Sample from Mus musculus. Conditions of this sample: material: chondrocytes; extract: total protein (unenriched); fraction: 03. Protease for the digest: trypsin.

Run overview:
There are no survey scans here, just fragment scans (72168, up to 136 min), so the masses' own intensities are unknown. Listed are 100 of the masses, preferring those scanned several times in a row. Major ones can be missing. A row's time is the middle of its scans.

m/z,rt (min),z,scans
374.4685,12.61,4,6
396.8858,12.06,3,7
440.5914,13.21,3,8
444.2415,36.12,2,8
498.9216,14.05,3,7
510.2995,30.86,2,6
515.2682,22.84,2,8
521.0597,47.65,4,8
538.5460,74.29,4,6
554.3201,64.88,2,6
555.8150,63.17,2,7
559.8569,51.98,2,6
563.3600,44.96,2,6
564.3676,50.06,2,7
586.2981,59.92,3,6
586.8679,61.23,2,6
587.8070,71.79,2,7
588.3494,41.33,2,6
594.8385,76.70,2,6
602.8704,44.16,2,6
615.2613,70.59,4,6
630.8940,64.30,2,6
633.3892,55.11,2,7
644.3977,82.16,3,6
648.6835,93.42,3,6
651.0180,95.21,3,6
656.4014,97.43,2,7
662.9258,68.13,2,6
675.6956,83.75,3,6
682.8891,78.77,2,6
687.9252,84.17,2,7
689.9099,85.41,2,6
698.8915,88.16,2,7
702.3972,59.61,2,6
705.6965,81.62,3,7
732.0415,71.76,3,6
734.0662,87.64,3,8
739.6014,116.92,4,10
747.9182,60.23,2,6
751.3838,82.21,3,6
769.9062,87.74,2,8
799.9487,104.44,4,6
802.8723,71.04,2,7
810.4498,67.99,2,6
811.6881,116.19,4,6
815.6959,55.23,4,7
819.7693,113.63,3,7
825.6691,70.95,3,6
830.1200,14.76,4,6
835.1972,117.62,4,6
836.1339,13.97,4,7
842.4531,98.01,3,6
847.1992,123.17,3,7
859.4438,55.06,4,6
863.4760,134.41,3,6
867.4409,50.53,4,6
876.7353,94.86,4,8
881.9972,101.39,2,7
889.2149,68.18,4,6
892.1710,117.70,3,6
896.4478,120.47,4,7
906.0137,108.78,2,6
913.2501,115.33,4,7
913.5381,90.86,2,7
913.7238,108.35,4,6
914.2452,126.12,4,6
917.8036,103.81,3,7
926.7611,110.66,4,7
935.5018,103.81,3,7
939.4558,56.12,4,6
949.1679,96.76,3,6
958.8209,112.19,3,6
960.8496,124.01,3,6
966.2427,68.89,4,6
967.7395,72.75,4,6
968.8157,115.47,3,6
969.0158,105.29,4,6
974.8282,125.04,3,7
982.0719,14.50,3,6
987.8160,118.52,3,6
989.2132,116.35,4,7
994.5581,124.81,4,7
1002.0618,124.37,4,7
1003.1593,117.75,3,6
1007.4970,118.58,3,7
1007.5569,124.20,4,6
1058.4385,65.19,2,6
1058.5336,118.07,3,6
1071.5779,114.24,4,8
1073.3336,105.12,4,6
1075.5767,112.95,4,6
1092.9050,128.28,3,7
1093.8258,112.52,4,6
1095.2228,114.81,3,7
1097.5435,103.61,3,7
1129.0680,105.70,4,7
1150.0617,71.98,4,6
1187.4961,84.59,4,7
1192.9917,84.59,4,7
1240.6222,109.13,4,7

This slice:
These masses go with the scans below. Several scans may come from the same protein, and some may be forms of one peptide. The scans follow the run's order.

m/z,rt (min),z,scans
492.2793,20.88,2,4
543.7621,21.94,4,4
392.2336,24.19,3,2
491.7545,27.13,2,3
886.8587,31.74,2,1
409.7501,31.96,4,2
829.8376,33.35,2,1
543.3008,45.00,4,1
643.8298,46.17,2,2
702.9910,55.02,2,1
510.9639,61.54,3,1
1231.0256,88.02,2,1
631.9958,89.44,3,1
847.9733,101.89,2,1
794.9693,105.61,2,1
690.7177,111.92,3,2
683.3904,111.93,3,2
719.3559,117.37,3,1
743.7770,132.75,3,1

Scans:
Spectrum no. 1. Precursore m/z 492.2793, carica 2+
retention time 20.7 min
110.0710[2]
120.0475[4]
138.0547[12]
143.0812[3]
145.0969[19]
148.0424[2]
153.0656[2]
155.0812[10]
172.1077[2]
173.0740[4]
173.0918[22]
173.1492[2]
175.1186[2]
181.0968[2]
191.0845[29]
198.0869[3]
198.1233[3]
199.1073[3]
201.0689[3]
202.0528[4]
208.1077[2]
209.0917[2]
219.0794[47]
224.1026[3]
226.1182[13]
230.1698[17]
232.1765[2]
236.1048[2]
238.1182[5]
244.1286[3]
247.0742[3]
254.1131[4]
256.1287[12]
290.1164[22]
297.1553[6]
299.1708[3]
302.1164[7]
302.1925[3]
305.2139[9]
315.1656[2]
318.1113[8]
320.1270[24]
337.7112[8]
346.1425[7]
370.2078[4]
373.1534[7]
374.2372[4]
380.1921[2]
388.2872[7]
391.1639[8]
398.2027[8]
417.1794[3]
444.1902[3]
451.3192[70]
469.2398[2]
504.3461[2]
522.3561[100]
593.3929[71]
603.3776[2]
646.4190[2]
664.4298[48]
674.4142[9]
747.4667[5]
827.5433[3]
Ion assignments:
m/z 451.3192: y1+
m/z 522.3561: y2+
m/z 593.3929: y3+
m/z 664.4298: y4+
m/z 173.0918: b2+
m/z 320.1270: b3+
m/z 391.1639: b4+
m/z 504.3461: y2-H2O+
m/z 646.4190: y4-H2O+
m/z 747.4667: y5-CH4SO+
m/z 155.0812: b2-H2O+
m/z 256.1287: b3-CH4SO+
m/z 302.1164: b3-H2O+
m/z 373.1534: b4-H2O+
m/z 398.2027: b5-CH4SO+
m/z 444.1902: b5-H2O+
m/z 469.2398: b6-CH4SO+
m/z 145.0969: a2+
m/z 143.0812: int. AA
m/z 191.0845: int. AM(+15.99)-CO
m/z 219.0794: int. AM(+15.99)
m/z 290.1164: int. AM(+15.99)A
m/z 305.2139: intact tag
Top hit: TAM(+15.99)AAAK(+304.21), 0.99
Protein: Large ribosomal subunit protein eL24 (Rpl24, Q8BP67)

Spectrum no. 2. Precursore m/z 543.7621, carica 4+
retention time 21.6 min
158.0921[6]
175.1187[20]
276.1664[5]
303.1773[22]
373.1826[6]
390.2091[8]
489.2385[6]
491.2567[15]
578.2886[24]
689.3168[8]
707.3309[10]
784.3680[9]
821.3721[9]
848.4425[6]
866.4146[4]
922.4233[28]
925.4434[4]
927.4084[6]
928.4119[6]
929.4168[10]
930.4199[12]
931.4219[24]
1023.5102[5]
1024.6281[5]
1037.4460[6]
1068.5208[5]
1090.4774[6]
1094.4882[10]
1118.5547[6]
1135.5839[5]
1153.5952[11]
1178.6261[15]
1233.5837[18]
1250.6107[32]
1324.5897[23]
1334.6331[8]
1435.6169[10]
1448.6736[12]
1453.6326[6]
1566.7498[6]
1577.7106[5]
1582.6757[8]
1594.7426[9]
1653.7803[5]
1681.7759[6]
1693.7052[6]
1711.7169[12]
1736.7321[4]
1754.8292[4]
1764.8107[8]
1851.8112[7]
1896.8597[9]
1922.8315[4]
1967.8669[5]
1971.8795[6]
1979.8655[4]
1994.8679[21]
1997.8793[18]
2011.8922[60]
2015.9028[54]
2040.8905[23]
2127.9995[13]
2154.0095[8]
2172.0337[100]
Ion assignments:
m/z 175.1187: y1+
m/z 276.1664: y2+
m/z 390.2091: y3+
m/z 491.2567: y4+
m/z 578.2886: y5+
m/z 707.3309: y6+
m/z 821.3721: y7+
m/z 922.4233: y8+
m/z 1037.4460: y9+
m/z 1324.5897: y11+
m/z 1453.6326: y12+
m/z 1582.6757: y13+
m/z 1711.7169: y14+
m/z 848.4425: b4+
m/z 1135.5839: b6+
m/z 1250.6107: b7+
m/z 489.2385: b9+++
m/z 1594.7426: b10+
m/z 1681.7759: b11+
m/z 1896.8597: b13+
m/z 158.0921: y1-NH3+
m/z 373.1826: y3-NH3+
m/z 689.3168: y6-H2O+
m/z 1435.6169: y12-H2O+
m/z 1693.7052: y14-H2O+
m/z 1118.5547: b6-NH3+
m/z 1233.5837: b7-NH3+
m/z 1334.6331: b8-NH3+
m/z 1448.6736: b9-NH3+
m/z 1577.7106: b10-NH3+
m/z 1764.8107: b12-H2O+
m/z 1566.7498: a10+
m/z 1653.7803: a11+
m/z 2172.0337: precursor+
Top hit: (+304.21)-REEEMRDTNESTNTR, 0.99
Protein: Transmembrane emp24 domain-containing protein 10 (Tmed10, Q9D1D4)

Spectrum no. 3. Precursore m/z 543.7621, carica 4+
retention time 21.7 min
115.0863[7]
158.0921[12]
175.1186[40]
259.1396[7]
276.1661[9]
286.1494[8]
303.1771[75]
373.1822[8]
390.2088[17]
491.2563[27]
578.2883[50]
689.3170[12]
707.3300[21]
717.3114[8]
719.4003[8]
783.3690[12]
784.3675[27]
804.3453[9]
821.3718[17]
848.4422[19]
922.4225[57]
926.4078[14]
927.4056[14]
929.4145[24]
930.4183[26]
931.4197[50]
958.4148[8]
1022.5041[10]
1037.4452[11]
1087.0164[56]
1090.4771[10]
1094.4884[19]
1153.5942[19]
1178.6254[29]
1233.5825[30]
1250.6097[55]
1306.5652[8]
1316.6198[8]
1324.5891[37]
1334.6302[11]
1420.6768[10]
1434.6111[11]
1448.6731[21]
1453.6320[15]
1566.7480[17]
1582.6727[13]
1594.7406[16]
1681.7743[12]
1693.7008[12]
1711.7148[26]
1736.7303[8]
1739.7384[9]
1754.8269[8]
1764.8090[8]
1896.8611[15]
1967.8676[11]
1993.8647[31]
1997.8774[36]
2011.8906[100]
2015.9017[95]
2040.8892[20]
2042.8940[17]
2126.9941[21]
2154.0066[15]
The same precursor as scan 2 and at about the same time. The peaks in common include scan 2's y6+, y7+, y8+, y9+, y11+, y12+, y13+ and y14+.
Ion assignments:
m/z 175.1186: y1+
m/z 276.1661: y2+
m/z 390.2088: y3+
m/z 491.2563: y4+
m/z 578.2883: y5+
m/z 707.3300: y6+
m/z 821.3718: y7+
m/z 922.4225: y8+
m/z 1037.4452: y9+
m/z 1324.5891: y11+
m/z 1453.6320: y12+
m/z 1582.6727: y13+
m/z 1711.7148: y14+
m/z 719.4003: b3+
m/z 848.4422: b4+
m/z 1250.6097: b7+
m/z 1594.7406: b10+
m/z 1681.7743: b11+
m/z 1896.8611: b13+
m/z 158.0921: y1-NH3+
m/z 259.1396: y2-NH3+
m/z 373.1822: y3-NH3+
m/z 689.3170: y6-H2O+
m/z 804.3453: y7-NH3+
m/z 1693.7008: y14-H2O+
m/z 1233.5825: b7-NH3+
m/z 1334.6302: b8-NH3+
m/z 1448.6731: b9-NH3+
m/z 1764.8090: b12-H2O+
m/z 1566.7480: a10+
Top hit: (+304.21)-REEEMRDTNESTNTR, 0.99
Protein: Transmembrane emp24 domain-containing protein 10 (Tmed10, Q9D1D4)

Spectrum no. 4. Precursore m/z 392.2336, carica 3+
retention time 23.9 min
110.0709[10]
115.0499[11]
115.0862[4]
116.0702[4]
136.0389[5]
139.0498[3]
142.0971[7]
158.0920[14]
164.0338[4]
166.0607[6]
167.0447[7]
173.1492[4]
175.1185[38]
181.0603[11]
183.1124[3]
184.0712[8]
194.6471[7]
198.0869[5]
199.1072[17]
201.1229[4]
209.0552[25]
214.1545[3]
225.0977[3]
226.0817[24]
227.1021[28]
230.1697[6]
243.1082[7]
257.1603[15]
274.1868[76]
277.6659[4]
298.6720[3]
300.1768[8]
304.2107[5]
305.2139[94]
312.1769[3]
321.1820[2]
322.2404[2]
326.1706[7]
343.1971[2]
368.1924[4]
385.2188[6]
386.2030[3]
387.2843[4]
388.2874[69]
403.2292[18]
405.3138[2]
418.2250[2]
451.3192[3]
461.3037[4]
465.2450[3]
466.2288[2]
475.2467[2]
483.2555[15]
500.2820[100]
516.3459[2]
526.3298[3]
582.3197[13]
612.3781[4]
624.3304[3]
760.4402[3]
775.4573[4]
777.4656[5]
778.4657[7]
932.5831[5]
Ion assignments:
m/z 175.1185: y1+
m/z 274.1868: y2+
m/z 403.2292: y3+
m/z 500.2820: y4+
m/z 932.5831: y5+
m/z 243.1082: b2+
m/z 158.0920: y1-NH3+
m/z 257.1603: y2-NH3+
m/z 385.2188: y3-H2O+
m/z 386.2030: y3-NH3+
m/z 483.2555: y4-NH3+
m/z 225.0977: b2-H2O+
m/z 226.0817: b2-NH3+
m/z 199.1072: int. PE-CO
m/z 227.1021: int. PE
m/z 326.1706: int. PEV
m/z 305.2139: intact tag
Top hit: NQK(+304.21)PEVR, 0.99
Protein: Large ribosomal subunit protein eL24 (Rpl24, Q8BP67)

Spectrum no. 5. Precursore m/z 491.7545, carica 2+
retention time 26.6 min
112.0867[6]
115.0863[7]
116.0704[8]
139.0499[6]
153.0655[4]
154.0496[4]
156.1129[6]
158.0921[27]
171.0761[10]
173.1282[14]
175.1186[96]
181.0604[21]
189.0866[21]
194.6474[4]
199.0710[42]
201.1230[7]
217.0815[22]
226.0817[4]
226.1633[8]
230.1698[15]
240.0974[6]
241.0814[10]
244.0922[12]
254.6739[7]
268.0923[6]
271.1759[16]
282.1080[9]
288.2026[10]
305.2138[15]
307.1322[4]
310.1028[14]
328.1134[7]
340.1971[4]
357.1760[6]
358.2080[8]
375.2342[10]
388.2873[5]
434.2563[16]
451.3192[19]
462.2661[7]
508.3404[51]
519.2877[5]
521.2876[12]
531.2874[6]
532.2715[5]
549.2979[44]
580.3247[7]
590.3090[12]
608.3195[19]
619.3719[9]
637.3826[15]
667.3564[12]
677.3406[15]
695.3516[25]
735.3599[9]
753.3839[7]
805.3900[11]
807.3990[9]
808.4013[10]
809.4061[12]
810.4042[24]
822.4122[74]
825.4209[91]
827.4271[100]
Ion assignments: none
Top hit: no reliable match

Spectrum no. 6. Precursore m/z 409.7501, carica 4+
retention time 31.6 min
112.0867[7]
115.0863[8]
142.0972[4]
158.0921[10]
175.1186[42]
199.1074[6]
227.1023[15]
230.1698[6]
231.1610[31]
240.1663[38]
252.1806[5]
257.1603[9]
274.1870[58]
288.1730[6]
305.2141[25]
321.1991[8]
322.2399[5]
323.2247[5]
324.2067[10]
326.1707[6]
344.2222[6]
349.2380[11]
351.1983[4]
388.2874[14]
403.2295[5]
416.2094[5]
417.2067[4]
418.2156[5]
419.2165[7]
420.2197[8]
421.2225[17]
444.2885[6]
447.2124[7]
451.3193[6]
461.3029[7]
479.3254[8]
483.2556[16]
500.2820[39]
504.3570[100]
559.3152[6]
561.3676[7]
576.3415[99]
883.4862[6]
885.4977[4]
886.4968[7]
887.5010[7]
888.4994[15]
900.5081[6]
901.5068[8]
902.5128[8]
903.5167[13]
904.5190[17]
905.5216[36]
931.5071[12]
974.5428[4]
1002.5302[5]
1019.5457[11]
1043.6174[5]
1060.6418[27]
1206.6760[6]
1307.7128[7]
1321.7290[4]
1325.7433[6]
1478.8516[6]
Against scan 4, this peptide measures about 461.29 Da heavier. Recurring here: that scan's y1+, y2+, y3+ and y4+.
Ion assignments:
m/z 175.1186: y1+
m/z 274.1870: y2+
m/z 403.2295: y3+
m/z 500.2820: y4+
m/z 1060.6418: y6+
m/z 231.1610: b1++
m/z 576.3415: b2+
m/z 158.0921: y1-NH3+
m/z 257.1603: y2-NH3+
m/z 483.2556: y4-NH3+
m/z 1043.6174: y6-NH3+
m/z 559.3152: b2-NH3+
m/z 326.1707: int. PEV
m/z 112.0867: imm. R-NH3
m/z 305.2141: intact tag
Top hit: (+304.21)-RN(+0.98)QK(+304.21)PEVR, 0.99
Protein: Large ribosomal subunit protein eL24 (Rpl24, Q8BP67)

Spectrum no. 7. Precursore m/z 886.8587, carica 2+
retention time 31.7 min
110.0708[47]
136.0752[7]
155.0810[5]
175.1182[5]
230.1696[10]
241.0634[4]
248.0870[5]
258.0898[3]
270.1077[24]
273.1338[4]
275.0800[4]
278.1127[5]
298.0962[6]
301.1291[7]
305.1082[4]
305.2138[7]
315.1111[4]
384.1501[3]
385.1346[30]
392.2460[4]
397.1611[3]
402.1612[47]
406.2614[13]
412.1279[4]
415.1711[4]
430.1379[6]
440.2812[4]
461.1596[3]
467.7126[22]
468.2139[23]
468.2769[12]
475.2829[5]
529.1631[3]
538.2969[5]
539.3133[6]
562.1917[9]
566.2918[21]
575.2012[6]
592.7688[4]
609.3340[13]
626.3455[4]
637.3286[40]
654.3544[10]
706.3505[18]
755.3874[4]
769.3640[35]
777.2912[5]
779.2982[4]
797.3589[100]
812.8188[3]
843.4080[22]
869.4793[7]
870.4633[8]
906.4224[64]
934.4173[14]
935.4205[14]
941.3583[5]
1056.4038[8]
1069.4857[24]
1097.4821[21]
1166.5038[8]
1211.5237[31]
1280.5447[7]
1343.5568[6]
Ion assignments:
m/z 248.0870: y2+
m/z 305.1082: y3+
m/z 402.1612: y4+
m/z 562.1917: y5+
m/z 406.2614: b1+
m/z 566.2918: b2+
m/z 637.3286: b3+
m/z 797.3589: b4+
m/z 934.4173: b5+
m/z 1097.4821: b6+
m/z 1211.5237: b7+
m/z 384.1501: y4-H2O+
m/z 385.1346: y4-NH3+
m/z 538.2969: a2+
m/z 609.3340: a3+
m/z 769.3640: a4+
m/z 906.4224: a5+
m/z 1069.4857: a6+
m/z 155.0810: int. PG
m/z 258.0898: int. C(+57.02)P
m/z 270.1077: int. PGD
m/z 273.1338: int. HY-CO
m/z 275.0800: int. NC(+57.02)
m/z 278.1127: int. YN
m/z 298.0962: int. C(+57.02)H
m/z 301.1291: int. HY
m/z 315.1111: int. C(+57.02)PG
m/z 415.1711: int. HYN
m/z 430.1379: int. C(+57.02)PGD
m/z 461.1596: int. C(+57.02)HY
m/z 529.1631: int. C(+57.02)AC(+57.02)H
m/z 575.2012: int. C(+57.02)HYN
m/z 110.0708: imm. H
m/z 136.0752: imm. Y
m/z 305.2138: intact tag
m/z 935.4205: b5+ isotope
Top hit: (+304.21)-TC(+57.02)AC(+57.02)HYNC(+57.02)PGDN, 0.99
Protein: CCN family member 2 (Ccn2, P29268)

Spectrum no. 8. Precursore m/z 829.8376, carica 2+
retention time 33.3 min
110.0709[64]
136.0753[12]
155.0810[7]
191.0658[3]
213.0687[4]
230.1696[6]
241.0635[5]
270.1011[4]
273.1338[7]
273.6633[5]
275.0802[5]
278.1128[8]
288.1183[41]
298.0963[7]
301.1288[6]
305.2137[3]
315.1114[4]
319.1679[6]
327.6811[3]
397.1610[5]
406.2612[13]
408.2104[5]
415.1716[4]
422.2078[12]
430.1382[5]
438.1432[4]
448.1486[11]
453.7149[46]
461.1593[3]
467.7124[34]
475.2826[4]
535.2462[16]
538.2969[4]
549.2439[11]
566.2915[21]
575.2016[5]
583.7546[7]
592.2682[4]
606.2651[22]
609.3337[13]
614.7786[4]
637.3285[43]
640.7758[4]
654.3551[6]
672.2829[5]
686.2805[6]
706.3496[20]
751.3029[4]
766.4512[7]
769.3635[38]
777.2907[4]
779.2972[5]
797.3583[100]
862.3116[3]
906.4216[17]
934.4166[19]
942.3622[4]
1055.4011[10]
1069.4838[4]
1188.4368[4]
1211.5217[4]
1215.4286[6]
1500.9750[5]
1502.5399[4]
Against scan 7, the neutral mass is about 114.04 Da lighter. The peaks in common include that scan's b1+, b2+, b3+, b4+, b5+ and b7+. Moved by the same mass: scan 7's y3+ to 191.0658 (y2+ here), y4+ to 288.1183 (y3+ here), y5+ to 448.1486 (y4+ here).
Ion assignments:
m/z 191.0658: y2+
m/z 288.1183: y3+
m/z 448.1486: y4+
m/z 862.3116: y7+
m/z 406.2612: b1+
m/z 566.2915: b2+
m/z 637.3285: b3+
m/z 797.3583: b4+
m/z 934.4166: b5+
m/z 467.7124: b5++
m/z 549.2439: b6++
m/z 1211.5217: b7+
m/z 606.2651: b7++
m/z 686.2805: b8++
m/z 430.1382: y4-H2O+
m/z 538.2969: a2+
m/z 609.3337: a3+
m/z 769.3635: a4+
m/z 906.4216: a5+
m/z 155.0810: int. PG
m/z 270.1011: int. C(+57.02)H-CO
m/z 273.1338: int. HY-CO
m/z 275.0802: int. NC(+57.02)
m/z 278.1128: int. YN
m/z 298.0963: int. C(+57.02)H
m/z 301.1288: int. HY
m/z 315.1114: int. C(+57.02)PG
m/z 415.1716: int. HYN
m/z 438.1432: int. YNC(+57.02)
m/z 461.1593: int. C(+57.02)HY
m/z 575.2016: int. C(+57.02)HYN
m/z 110.0709: imm. H
m/z 136.0753: imm. Y
m/z 305.2137: intact tag
Top hit: (+304.21)-TC(+57.02)AC(+57.02)HYNC(+57.02)PGD, 0.99
Protein: CCN family member 2 (Ccn2, P29268)

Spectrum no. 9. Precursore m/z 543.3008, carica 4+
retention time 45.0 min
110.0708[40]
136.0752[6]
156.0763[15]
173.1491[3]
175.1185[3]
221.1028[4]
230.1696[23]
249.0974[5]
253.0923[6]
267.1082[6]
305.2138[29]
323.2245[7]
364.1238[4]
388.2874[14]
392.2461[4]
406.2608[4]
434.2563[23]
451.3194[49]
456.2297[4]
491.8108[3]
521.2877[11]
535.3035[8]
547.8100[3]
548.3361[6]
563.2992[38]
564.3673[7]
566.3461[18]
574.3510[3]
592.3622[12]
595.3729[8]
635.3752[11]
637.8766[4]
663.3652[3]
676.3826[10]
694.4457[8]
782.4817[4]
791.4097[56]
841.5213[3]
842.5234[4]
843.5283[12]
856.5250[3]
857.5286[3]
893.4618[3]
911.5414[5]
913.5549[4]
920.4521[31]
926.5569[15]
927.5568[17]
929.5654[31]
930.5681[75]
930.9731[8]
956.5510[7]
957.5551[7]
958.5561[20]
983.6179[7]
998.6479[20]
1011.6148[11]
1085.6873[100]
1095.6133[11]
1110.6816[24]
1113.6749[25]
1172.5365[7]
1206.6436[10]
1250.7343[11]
Ion assignments:
m/z 451.3194: y1+
m/z 566.3461: y2+
m/z 998.6479: y3+
m/z 1113.6749: y4+
m/z 1250.7343: y5+
m/z 434.2563: b1+
m/z 563.2992: b2+
m/z 676.3826: b3+
m/z 791.4097: b4+
m/z 920.4521: b5+
m/z 1172.5365: b7+
m/z 548.3361: y2-H2O+
m/z 406.2608: a1+
m/z 535.3035: a2+
m/z 663.3652: int. DK(+304.21)D
m/z 110.0708: imm. H
m/z 305.2138: intact tag
Top hit: (+304.21)-EELDEHDK(+304.21)DK(+304.21), 0.99
Protein: Thyroid hormone receptor-associated protein 3 (Thrap3, Q569Z6)

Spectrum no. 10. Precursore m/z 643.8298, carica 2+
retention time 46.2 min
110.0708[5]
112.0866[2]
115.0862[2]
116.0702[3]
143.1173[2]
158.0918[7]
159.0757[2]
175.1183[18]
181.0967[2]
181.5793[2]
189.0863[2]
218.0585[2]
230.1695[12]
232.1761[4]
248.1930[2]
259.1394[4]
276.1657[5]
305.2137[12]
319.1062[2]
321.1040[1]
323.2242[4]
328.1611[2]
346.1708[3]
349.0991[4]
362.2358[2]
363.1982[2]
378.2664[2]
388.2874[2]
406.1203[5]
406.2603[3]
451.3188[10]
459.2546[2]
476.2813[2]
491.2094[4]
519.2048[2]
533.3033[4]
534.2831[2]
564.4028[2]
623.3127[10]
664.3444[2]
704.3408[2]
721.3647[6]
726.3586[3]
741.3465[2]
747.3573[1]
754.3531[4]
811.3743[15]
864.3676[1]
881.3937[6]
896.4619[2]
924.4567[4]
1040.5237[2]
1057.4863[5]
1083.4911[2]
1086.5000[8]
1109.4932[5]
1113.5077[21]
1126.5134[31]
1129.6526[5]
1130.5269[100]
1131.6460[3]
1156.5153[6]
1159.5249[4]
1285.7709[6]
Ion assignments:
m/z 175.1183: y1+
m/z 276.1657: y2+
m/z 363.1982: y3+
m/z 476.2813: y4+
m/z 533.3033: y5+
m/z 664.3444: y6+
m/z 721.3647: y7+
m/z 881.3937: y8+
m/z 406.2603: b1+
m/z 623.3127: b3+
m/z 754.3531: b4+
m/z 811.3743: b5+
m/z 924.4567: b6+
m/z 158.0918: y1-NH3+
m/z 259.1394: y2-NH3+
m/z 346.1708: y3-NH3+
m/z 459.2546: y4-NH3+
m/z 704.3408: y7-NH3+
m/z 864.3676: y8-NH3+
m/z 378.2664: a1+
m/z 726.3586: a4+
m/z 896.4619: a6+
m/z 349.0991: int. C(+57.02)GM
m/z 406.1203: int. C(+57.02)GMG
m/z 112.0866: imm. R-NH3
m/z 305.2137: intact tag
Top hit: (+304.21)-TC(+57.02)GMGISTR, 0.99
Protein: CCN family member 2 (Ccn2, P29268)

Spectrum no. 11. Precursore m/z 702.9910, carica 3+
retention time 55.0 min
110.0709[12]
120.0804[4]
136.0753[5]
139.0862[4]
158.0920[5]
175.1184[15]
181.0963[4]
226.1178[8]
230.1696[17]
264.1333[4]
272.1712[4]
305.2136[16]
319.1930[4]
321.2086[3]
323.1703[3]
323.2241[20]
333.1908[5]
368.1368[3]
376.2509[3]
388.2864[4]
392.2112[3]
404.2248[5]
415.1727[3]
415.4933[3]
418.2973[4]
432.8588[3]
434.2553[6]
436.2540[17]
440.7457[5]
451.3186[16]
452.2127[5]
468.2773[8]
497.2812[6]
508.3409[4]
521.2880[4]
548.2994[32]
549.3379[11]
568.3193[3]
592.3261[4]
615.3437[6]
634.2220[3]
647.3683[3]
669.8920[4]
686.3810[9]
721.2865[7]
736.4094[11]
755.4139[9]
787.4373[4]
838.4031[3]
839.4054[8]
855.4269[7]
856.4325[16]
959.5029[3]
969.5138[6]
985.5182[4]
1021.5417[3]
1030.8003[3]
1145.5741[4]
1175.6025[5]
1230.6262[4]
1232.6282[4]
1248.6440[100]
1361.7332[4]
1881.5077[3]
Ion assignments: none
Top hit: no reliable match

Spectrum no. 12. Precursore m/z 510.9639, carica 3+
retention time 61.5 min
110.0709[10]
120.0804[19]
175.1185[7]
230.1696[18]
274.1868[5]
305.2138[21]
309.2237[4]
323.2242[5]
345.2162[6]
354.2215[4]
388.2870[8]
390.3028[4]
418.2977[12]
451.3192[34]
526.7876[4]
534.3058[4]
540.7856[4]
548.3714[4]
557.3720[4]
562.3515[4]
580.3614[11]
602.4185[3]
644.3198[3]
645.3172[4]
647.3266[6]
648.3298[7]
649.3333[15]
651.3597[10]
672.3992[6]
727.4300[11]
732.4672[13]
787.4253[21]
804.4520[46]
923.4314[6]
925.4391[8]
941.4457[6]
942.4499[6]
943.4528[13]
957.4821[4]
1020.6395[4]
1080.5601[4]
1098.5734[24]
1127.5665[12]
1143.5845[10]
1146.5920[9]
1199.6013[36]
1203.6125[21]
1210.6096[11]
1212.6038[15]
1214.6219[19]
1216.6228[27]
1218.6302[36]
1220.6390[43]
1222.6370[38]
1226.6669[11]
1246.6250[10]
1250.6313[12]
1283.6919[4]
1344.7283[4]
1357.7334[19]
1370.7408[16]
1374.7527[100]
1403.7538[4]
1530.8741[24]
Ion assignments:
m/z 451.3192: y1+
m/z 580.3614: y2+
m/z 727.4300: y3+
m/z 957.4821: y5+
m/z 418.2977: b1+
m/z 345.2162: b3++
m/z 804.4520: b4+
m/z 1080.5601: b6+
m/z 540.7856: b6++
m/z 562.3515: y2-H2O+
m/z 557.3720: b2-NH3+
m/z 672.3992: b3-NH3+
m/z 787.4253: b4-NH3+
m/z 390.3028: a1+
m/z 1530.8741: precursor+
m/z 120.0804: imm. F
m/z 305.2138: intact tag
Top hit: (+304.21)-LRDDFEK(+304.21), 0.99
Protein: Thyroid hormone receptor-associated protein 3 (Thrap3, Q569Z6)

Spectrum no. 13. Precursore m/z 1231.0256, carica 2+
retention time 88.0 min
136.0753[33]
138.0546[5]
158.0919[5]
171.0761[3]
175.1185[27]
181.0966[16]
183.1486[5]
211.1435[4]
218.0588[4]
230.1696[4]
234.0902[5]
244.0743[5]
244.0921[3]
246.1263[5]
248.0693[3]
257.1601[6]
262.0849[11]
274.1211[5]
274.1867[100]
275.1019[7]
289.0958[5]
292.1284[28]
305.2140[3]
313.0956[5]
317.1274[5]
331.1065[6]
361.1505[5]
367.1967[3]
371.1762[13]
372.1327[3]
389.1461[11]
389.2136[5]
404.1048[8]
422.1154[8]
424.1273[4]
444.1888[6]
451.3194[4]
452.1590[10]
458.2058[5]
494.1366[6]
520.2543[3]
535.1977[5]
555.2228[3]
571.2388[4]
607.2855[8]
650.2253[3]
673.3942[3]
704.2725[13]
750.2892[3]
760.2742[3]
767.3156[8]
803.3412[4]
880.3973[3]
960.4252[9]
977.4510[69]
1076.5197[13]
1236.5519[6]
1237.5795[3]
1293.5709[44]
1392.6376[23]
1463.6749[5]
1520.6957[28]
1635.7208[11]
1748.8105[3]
Ion assignments:
m/z 175.1185: y1+
m/z 274.1867: y2+
m/z 389.2136: y3+
m/z 520.2543: y4+
m/z 607.2855: y5+
m/z 767.3156: y6+
m/z 880.3973: y7+
m/z 977.4510: y8+
m/z 1076.5197: y9+
m/z 1236.5519: y10+
m/z 1293.5709: y11+
m/z 1392.6376: y12+
m/z 1463.6749: y13+
m/z 1520.6957: y14+
m/z 1635.7208: y15+
m/z 1748.8105: y16+
m/z 292.1284: b2+
m/z 452.1590: b3+
m/z 158.0919: y1-NH3+
m/z 257.1601: y2-NH3+
m/z 750.2892: y6-NH3+
m/z 960.4252: y8-NH3+
m/z 274.1211: b2-H2O+
m/z 275.1019: b2-NH3+
m/z 535.1977: b4-H2O+
m/z 183.1486: int. PL-CO
m/z 211.1435: int. PL
m/z 218.0588: int. GC(+57.02)
m/z 234.0902: int. C(+57.02)T-CO
m/z 244.0743: int. C(+57.02)T-H2O
m/z 244.0921: int. DGA
m/z 248.0693: int. C(+57.02)S
m/z 262.0849: int. C(+57.02)T
m/z 289.0958: int. QC(+57.02)
m/z 317.1274: int. VGC(+57.02)
m/z 361.1505: int. LC(+57.02)S
m/z 371.1762: int. PLC(+57.02)
m/z 389.1461: int. C(+57.02)LD
m/z 404.1048: int. C(+57.02)TC(+57.02)-H2O
m/z 422.1154: int. C(+57.02)TC(+57.02)
m/z 458.2058: int. PLC(+57.02)S
m/z 494.1366: int. C(+57.02)SMD
m/z 704.2725: int. PLC(+57.02)SMD
m/z 136.0753: imm. Y
Top hit: YQC(+57.02)TC(+57.02)LDGAVGC(+57.02)VPLC(+57.02)SMDVR, 0.99
Protein: CCN family member 2 (Ccn2, P29268)

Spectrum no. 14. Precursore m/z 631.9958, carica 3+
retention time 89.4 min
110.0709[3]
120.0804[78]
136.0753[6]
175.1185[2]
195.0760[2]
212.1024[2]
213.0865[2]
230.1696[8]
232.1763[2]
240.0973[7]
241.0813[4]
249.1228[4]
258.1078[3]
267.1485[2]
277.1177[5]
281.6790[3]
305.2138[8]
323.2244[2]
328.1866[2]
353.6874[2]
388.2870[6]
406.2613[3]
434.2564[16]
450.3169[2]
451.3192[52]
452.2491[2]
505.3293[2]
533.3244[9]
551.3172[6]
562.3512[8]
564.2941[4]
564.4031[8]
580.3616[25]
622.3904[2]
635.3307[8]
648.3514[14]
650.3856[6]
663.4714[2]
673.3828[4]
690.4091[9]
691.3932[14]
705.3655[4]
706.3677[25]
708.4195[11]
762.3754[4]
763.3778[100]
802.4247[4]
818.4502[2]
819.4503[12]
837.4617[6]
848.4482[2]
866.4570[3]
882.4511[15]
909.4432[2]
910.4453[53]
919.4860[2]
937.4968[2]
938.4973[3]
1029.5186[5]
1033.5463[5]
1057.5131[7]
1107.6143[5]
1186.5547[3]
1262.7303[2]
Ion assignments:
m/z 451.3192: y1+
m/z 580.3616: y2+
m/z 708.4195: y3+
m/z 837.4617: y4+
m/z 434.2564: b1+
m/z 533.3244: b2+
m/z 648.3514: b3+
m/z 763.3778: b4+
m/z 910.4453: b5+
m/z 1057.5131: b6+
m/z 1186.5547: b7+
m/z 562.3512: y2-H2O+
m/z 281.6790: y2-H2O++
m/z 690.4091: y3-H2O+
m/z 691.3932: y3-NH3+
m/z 819.4503: y4-H2O+
m/z 406.2613: a1+
m/z 505.3293: a2+
m/z 882.4511: a5+
m/z 1029.5186: a6+
m/z 240.0973: int. EQ-H2O
m/z 249.1228: int. FE-CO
m/z 258.1078: int. EQ
m/z 277.1177: int. FE
m/z 120.0804: imm. F
m/z 305.2138: intact tag
Top hit: (+304.21)-EVDDFFEQEK(+304.21), 0.99
Protein: Sorting nexin-5 (Snx5, Q9D8U8)

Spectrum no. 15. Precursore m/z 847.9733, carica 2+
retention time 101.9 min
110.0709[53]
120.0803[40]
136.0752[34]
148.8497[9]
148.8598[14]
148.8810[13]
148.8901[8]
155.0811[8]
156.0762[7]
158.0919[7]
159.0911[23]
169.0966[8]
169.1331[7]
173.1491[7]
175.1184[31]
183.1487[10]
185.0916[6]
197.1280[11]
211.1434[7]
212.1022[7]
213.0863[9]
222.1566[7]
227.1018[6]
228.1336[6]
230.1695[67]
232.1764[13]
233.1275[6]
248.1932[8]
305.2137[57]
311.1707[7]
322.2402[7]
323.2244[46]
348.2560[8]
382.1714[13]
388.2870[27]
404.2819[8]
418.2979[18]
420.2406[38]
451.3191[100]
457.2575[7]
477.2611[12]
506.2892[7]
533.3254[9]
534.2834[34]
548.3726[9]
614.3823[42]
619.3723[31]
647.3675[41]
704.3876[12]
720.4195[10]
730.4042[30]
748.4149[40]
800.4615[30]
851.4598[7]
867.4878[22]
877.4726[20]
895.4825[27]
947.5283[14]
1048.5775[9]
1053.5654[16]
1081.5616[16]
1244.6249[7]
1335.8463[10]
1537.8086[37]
Ion assignments:
m/z 451.3191: y1+
m/z 614.3823: y2+
m/z 800.4615: y3+
m/z 947.5283: y4+
m/z 1048.5775: y5+
m/z 420.2406: b1+
m/z 477.2611: b2+
m/z 534.2834: b3+
m/z 647.3675: b4+
m/z 748.4149: b5+
m/z 895.4825: b6+
m/z 1081.5616: b7+
m/z 1244.6249: b8+
m/z 730.4042: b5-H2O+
m/z 877.4726: b6-H2O+
m/z 506.2892: a3+
m/z 619.3723: a4+
m/z 720.4195: a5+
m/z 867.4878: a6+
m/z 1053.5654: a7+
m/z 228.1336: int. GGL
m/z 120.0803: imm. F
m/z 136.0752: imm. Y
m/z 159.0911: imm. W
m/z 305.2137: intact tag
Top hit: (+304.21)-DGGLTFWYK(+304.21), 0.99
Protein: Prolyl endopeptidase FAP (Fap, P97321)

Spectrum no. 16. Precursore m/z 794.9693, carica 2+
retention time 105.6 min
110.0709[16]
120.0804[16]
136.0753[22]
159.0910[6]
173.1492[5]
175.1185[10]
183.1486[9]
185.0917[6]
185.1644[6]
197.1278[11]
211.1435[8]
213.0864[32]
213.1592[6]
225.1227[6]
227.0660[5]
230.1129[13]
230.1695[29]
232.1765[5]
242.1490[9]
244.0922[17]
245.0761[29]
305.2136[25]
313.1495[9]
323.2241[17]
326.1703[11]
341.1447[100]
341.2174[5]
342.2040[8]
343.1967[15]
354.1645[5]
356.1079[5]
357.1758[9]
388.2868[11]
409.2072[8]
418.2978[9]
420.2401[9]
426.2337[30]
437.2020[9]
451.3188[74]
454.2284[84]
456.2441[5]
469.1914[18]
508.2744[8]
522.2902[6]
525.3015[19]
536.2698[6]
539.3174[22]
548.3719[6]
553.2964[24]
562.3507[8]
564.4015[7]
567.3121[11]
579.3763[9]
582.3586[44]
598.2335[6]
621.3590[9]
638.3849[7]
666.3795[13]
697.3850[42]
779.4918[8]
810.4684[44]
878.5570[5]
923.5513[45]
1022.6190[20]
Ion assignments:
m/z 451.3188: y1+
m/z 582.3586: y2+
m/z 697.3850: y3+
m/z 810.4684: y4+
m/z 923.5513: y5+
m/z 1022.6190: y6+
m/z 211.1435: b2+
m/z 326.1703: b3+
m/z 454.2284: b4+
m/z 567.3121: b5+
m/z 666.3795: b6+
m/z 437.2020: b4-NH3+
m/z 183.1486: a2+
m/z 426.2337: a4+
m/z 539.3174: a5+
m/z 638.3849: a6+
m/z 341.1447: int. PDQ
m/z 341.2174: int. QLV
m/z 342.2040: int. ILD
m/z 357.1758: int. DQL
m/z 456.2441: int. DQLV
m/z 553.2964: int. PDQLV
m/z 305.2136: intact tag
Top hit: IPDQLVILDMK(+304.21), 0.99
Protein: Transmembrane emp24 domain-containing protein 10 (Tmed10, Q9D1D4)

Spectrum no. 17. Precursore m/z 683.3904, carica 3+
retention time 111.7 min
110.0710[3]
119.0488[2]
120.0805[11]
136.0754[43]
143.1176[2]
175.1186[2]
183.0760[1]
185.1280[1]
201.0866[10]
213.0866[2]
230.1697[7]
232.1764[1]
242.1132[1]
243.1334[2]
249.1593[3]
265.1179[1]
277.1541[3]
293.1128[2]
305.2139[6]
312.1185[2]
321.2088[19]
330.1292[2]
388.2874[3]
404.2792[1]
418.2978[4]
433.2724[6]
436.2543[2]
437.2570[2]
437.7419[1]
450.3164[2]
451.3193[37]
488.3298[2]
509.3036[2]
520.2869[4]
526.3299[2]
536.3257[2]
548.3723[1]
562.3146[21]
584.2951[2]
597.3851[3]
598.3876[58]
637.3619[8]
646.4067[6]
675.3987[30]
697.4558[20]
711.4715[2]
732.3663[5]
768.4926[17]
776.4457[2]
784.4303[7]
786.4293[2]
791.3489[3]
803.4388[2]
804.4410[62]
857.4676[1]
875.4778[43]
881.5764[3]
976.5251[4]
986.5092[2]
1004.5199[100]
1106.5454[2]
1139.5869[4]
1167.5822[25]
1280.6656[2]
Ion assignments:
m/z 451.3193: y1+
m/z 598.3876: y2+
m/z 697.4558: y3+
m/z 768.4926: y4+
m/z 881.5764: y5+
m/z 433.2724: b1+
m/z 562.3146: b2+
m/z 675.3987: b3+
m/z 804.4410: b4+
m/z 875.4778: b5+
m/z 1004.5199: b6+
m/z 1167.5822: b7+
m/z 1280.6656: b8+
m/z 786.4293: b4-H2O+
m/z 857.4676: b5-H2O+
m/z 986.5092: b6-H2O+
m/z 776.4457: a4+
m/z 976.5251: a6+
m/z 1139.5869: a7+
m/z 183.0760: int. EA-H2O
m/z 185.1280: int. LA
m/z 201.0866: int. EA
m/z 243.1334: int. EL
m/z 249.1593: int. YL-CO
m/z 265.1179: int. EY-CO
m/z 277.1541: int. YL
m/z 293.1128: int. EY
m/z 312.1185: int. EAE-H2O
m/z 330.1292: int. EAE
m/z 120.0805: imm. F
m/z 136.0754: imm. Y
m/z 305.2139: intact tag
Top hit: (+304.21)-QELEAEYLAVFK(+304.21), 0.99
Protein: Sorting nexin-5 (Snx5, Q9D8U8)

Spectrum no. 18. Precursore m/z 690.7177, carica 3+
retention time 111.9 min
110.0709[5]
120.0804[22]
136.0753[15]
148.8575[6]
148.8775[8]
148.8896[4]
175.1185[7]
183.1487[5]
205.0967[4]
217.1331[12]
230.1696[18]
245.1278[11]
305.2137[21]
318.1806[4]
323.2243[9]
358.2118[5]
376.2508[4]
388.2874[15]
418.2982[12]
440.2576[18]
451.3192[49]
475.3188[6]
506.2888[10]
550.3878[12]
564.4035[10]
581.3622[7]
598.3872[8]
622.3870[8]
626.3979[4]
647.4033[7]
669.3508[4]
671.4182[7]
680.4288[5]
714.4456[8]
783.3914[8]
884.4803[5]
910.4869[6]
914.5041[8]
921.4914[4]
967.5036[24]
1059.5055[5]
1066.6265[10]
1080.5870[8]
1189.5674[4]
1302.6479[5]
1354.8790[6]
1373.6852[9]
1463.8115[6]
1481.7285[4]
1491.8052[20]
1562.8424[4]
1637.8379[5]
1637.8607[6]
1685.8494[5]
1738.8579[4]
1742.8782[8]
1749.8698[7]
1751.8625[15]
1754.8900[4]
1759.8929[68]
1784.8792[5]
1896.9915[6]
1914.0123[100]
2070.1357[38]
Relative to scan 17, the neutral mass is about 21.98 Da heavier. Shared peaks include that scan's y1+ and y2+. Moved by the same mass: that scan's b7+ to 1189.5674, b8+ to 1302.6479.
Ion assignments:
m/z 451.3192: y1+
m/z 598.3872: y2+
m/z 1637.8607: y11+
m/z 1189.5674: b7+
m/z 1302.6479: b8+
m/z 1373.6852: b9+
m/z 581.3622: y2-NH3+
m/z 680.4288: y3-NH3+
m/z 1491.8052: y10-NH3+
m/z 647.4033: a3+
m/z 2070.1357: precursor+
m/z 318.1806: int. AVF
m/z 120.0804: imm. F
m/z 136.0753: imm. Y
m/z 305.2137: intact tag
Top hit: (+304.21)-QELEAEYLAVFK(+304.21) with a sodium ion in place of a proton (+21.982 Da); the site is not settled, 0.90
Protein: Sorting nexin-5 (Snx5, Q9D8U8)

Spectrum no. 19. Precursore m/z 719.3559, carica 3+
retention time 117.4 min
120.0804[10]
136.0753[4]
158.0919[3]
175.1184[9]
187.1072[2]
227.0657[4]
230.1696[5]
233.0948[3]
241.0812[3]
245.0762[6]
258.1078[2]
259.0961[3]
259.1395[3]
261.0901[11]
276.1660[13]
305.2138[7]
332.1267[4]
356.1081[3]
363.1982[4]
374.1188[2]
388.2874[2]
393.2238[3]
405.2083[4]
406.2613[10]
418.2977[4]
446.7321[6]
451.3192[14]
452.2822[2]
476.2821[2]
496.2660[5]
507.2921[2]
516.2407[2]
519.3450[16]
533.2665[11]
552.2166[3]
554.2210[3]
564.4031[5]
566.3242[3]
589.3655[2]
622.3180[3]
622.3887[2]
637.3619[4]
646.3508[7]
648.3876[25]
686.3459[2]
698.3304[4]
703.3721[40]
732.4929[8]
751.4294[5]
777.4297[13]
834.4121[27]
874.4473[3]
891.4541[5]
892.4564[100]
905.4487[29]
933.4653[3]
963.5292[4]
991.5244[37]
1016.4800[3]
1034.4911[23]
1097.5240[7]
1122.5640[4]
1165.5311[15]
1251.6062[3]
Ion assignments:
m/z 175.1184: y1+
m/z 276.1660: y2+
m/z 405.2083: y3+
m/z 533.2665: y4+
m/z 646.3508: y5+
m/z 703.3721: y6+
m/z 834.4121: y7+
m/z 905.4487: y8+
m/z 1034.4911: y9+
m/z 1165.5311: y10+
m/z 406.2613: b1+
m/z 519.3450: b2+
m/z 648.3876: b3+
m/z 777.4297: b4+
m/z 892.4564: b5+
m/z 991.5244: b6+
m/z 1122.5640: b7+
m/z 1251.6062: b8+
m/z 158.0919: y1-NH3+
m/z 259.1395: y2-NH3+
m/z 516.2407: y4-NH3+
m/z 686.3459: y6-NH3+
m/z 1016.4800: y9-H2O+
m/z 874.4473: b5-H2O+
m/z 963.5292: a6+
m/z 227.0657: int. ED-H2O
m/z 233.0948: int. ME-CO
m/z 245.0762: int. ED
m/z 258.1078: int. QE
m/z 261.0901: int. ME
m/z 332.1267: int. MEA
m/z 356.1081: int. EED-H2O
m/z 374.1188: int. EED
m/z 305.2138: intact tag
Top hit: (+304.21)-TLEEDVMEAMGIQETR, 0.99
Protein: Large ribosomal subunit protein uL24m (Mrpl24, Q9CQ06)

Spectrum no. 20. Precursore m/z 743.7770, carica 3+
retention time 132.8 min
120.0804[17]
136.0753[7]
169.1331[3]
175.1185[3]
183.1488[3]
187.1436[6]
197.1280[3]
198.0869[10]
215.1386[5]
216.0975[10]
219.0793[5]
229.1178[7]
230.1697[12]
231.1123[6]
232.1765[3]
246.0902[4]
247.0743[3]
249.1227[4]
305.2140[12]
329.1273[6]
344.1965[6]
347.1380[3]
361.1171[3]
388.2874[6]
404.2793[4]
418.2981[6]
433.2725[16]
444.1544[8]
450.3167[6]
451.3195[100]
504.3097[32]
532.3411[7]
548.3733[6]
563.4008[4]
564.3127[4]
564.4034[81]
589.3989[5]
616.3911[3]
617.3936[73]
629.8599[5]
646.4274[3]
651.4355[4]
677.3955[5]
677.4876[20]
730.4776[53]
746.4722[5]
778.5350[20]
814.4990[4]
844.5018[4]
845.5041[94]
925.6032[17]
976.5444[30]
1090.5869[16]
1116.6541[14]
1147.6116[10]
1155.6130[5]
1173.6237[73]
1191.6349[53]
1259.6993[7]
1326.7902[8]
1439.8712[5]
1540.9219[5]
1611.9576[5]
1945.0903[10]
Ion assignments:
m/z 451.3195: y1+
m/z 564.4034: y2+
m/z 677.4876: y3+
m/z 778.5350: y4+
m/z 925.6032: y5+
m/z 433.2725: b1+
m/z 504.3097: b2+
m/z 617.3936: b3+
m/z 730.4776: b4+
m/z 845.5041: b5+
m/z 976.5444: b6+
m/z 1090.5869: b7+
m/z 1191.6349: b8+
m/z 1173.6237: b8-H2O+
m/z 589.3989: a3+
m/z 187.1436: int. TL-CO
m/z 197.1280: int. TL-H2O
m/z 198.0869: int. NT-H2O
m/z 215.1386: int. TL
m/z 216.0975: int. NT
m/z 219.0793: int. DM-CO
m/z 229.1178: int. ID
m/z 231.1123: int. FT-H2O
m/z 246.0902: int. MN
m/z 247.0743: int. DM
m/z 249.1227: int. FT
m/z 329.1273: int. MNT-H2O
m/z 347.1380: int. MNT
m/z 361.1171: int. DMN
m/z 120.0804: imm. F
m/z 305.2140: intact tag
Top hit: (+304.21)-QALIDMNTLFTLLK(+304.21), 0.99
Protein: Iron-sulfur clusters transporter ABCB7, mitochondrial (Abcb7, Q61102)

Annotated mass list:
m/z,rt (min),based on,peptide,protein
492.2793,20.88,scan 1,TAM(+15.99)AAAK(+304.21),Rpl24
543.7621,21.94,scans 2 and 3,(+304.21)-REEEMRDTNESTNTR,Tmed10
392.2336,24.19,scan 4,NQK(+304.21)PEVR,Rpl24
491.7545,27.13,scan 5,unknown,-
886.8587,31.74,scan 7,(+304.21)-TC(+57.02)AC(+57.02)HYNC(+57.02)PGDN,Ccn2
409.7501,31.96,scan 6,(+304.21)-RN(+0.98)QK(+304.21)PEVR,Rpl24
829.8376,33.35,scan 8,(+304.21)-TC(+57.02)AC(+57.02)HYNC(+57.02)PGD,Ccn2
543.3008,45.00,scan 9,(+304.21)-EELDEHDK(+304.21)DK(+304.21),Thrap3
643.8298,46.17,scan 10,(+304.21)-TC(+57.02)GMGISTR,Ccn2
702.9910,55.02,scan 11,unknown,-
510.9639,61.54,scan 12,(+304.21)-LRDDFEK(+304.21),Thrap3
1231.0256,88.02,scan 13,YQC(+57.02)TC(+57.02)LDGAVGC(+57.02)VPLC(+57.02)SMDVR,Ccn2
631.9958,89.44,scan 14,(+304.21)-EVDDFFEQEK(+304.21),Snx5
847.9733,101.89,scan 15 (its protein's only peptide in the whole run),(+304.21)-DGGLTFWYK(+304.21),Fap (rests on one peptide)
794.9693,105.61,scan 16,IPDQLVILDMK(+304.21),Tmed10
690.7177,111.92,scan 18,(+304.21)-QELEAEYLAVFK(+304.21) with a sodium ion in place of a proton (+21.982 Da) (unlocalised),Snx5
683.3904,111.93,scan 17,(+304.21)-QELEAEYLAVFK(+304.21),Snx5
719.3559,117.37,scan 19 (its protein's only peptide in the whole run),(+304.21)-TLEEDVMEAMGIQETR,Mrpl24 (rests on one peptide)
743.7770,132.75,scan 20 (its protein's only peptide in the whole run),(+304.21)-QALIDMNTLFTLLK(+304.21),Abcb7 (rests on one peptide)

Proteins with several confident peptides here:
- Scans 1, 4 and 6: 3 peptides of Large ribosomal subunit protein eL24 (Rpl24, Q8BP67). These scans cover residues 94-101 and 125-131 of its 157 residues.
- Scans 2, 3 and 16: 2 peptides of Transmembrane emp24 domain-containing protein 10 (Tmed10, Q9D1D4). These scans cover residues 117-127 and 171-185 of its 219 residues.
- Scans 7, 8, 10 and 13: 4 peptides of CCN family member 2 (Ccn2, P29268). These scans cover residues 121-141, 211-219 and 321-332 of its 348 residues.
- Scans 9 and 12: 2 peptides of Thyroid hormone receptor-associated protein 3 (Thrap3, Q569Z6). These scans cover residues 411-417 and 425-434 of its 951 residues.
- Scans 14, 17 and 18: 2 peptides of Sorting nexin-5 (Snx5, Q9D8U8). These scans cover residues 126-137 and 204-213 of its 404 residues.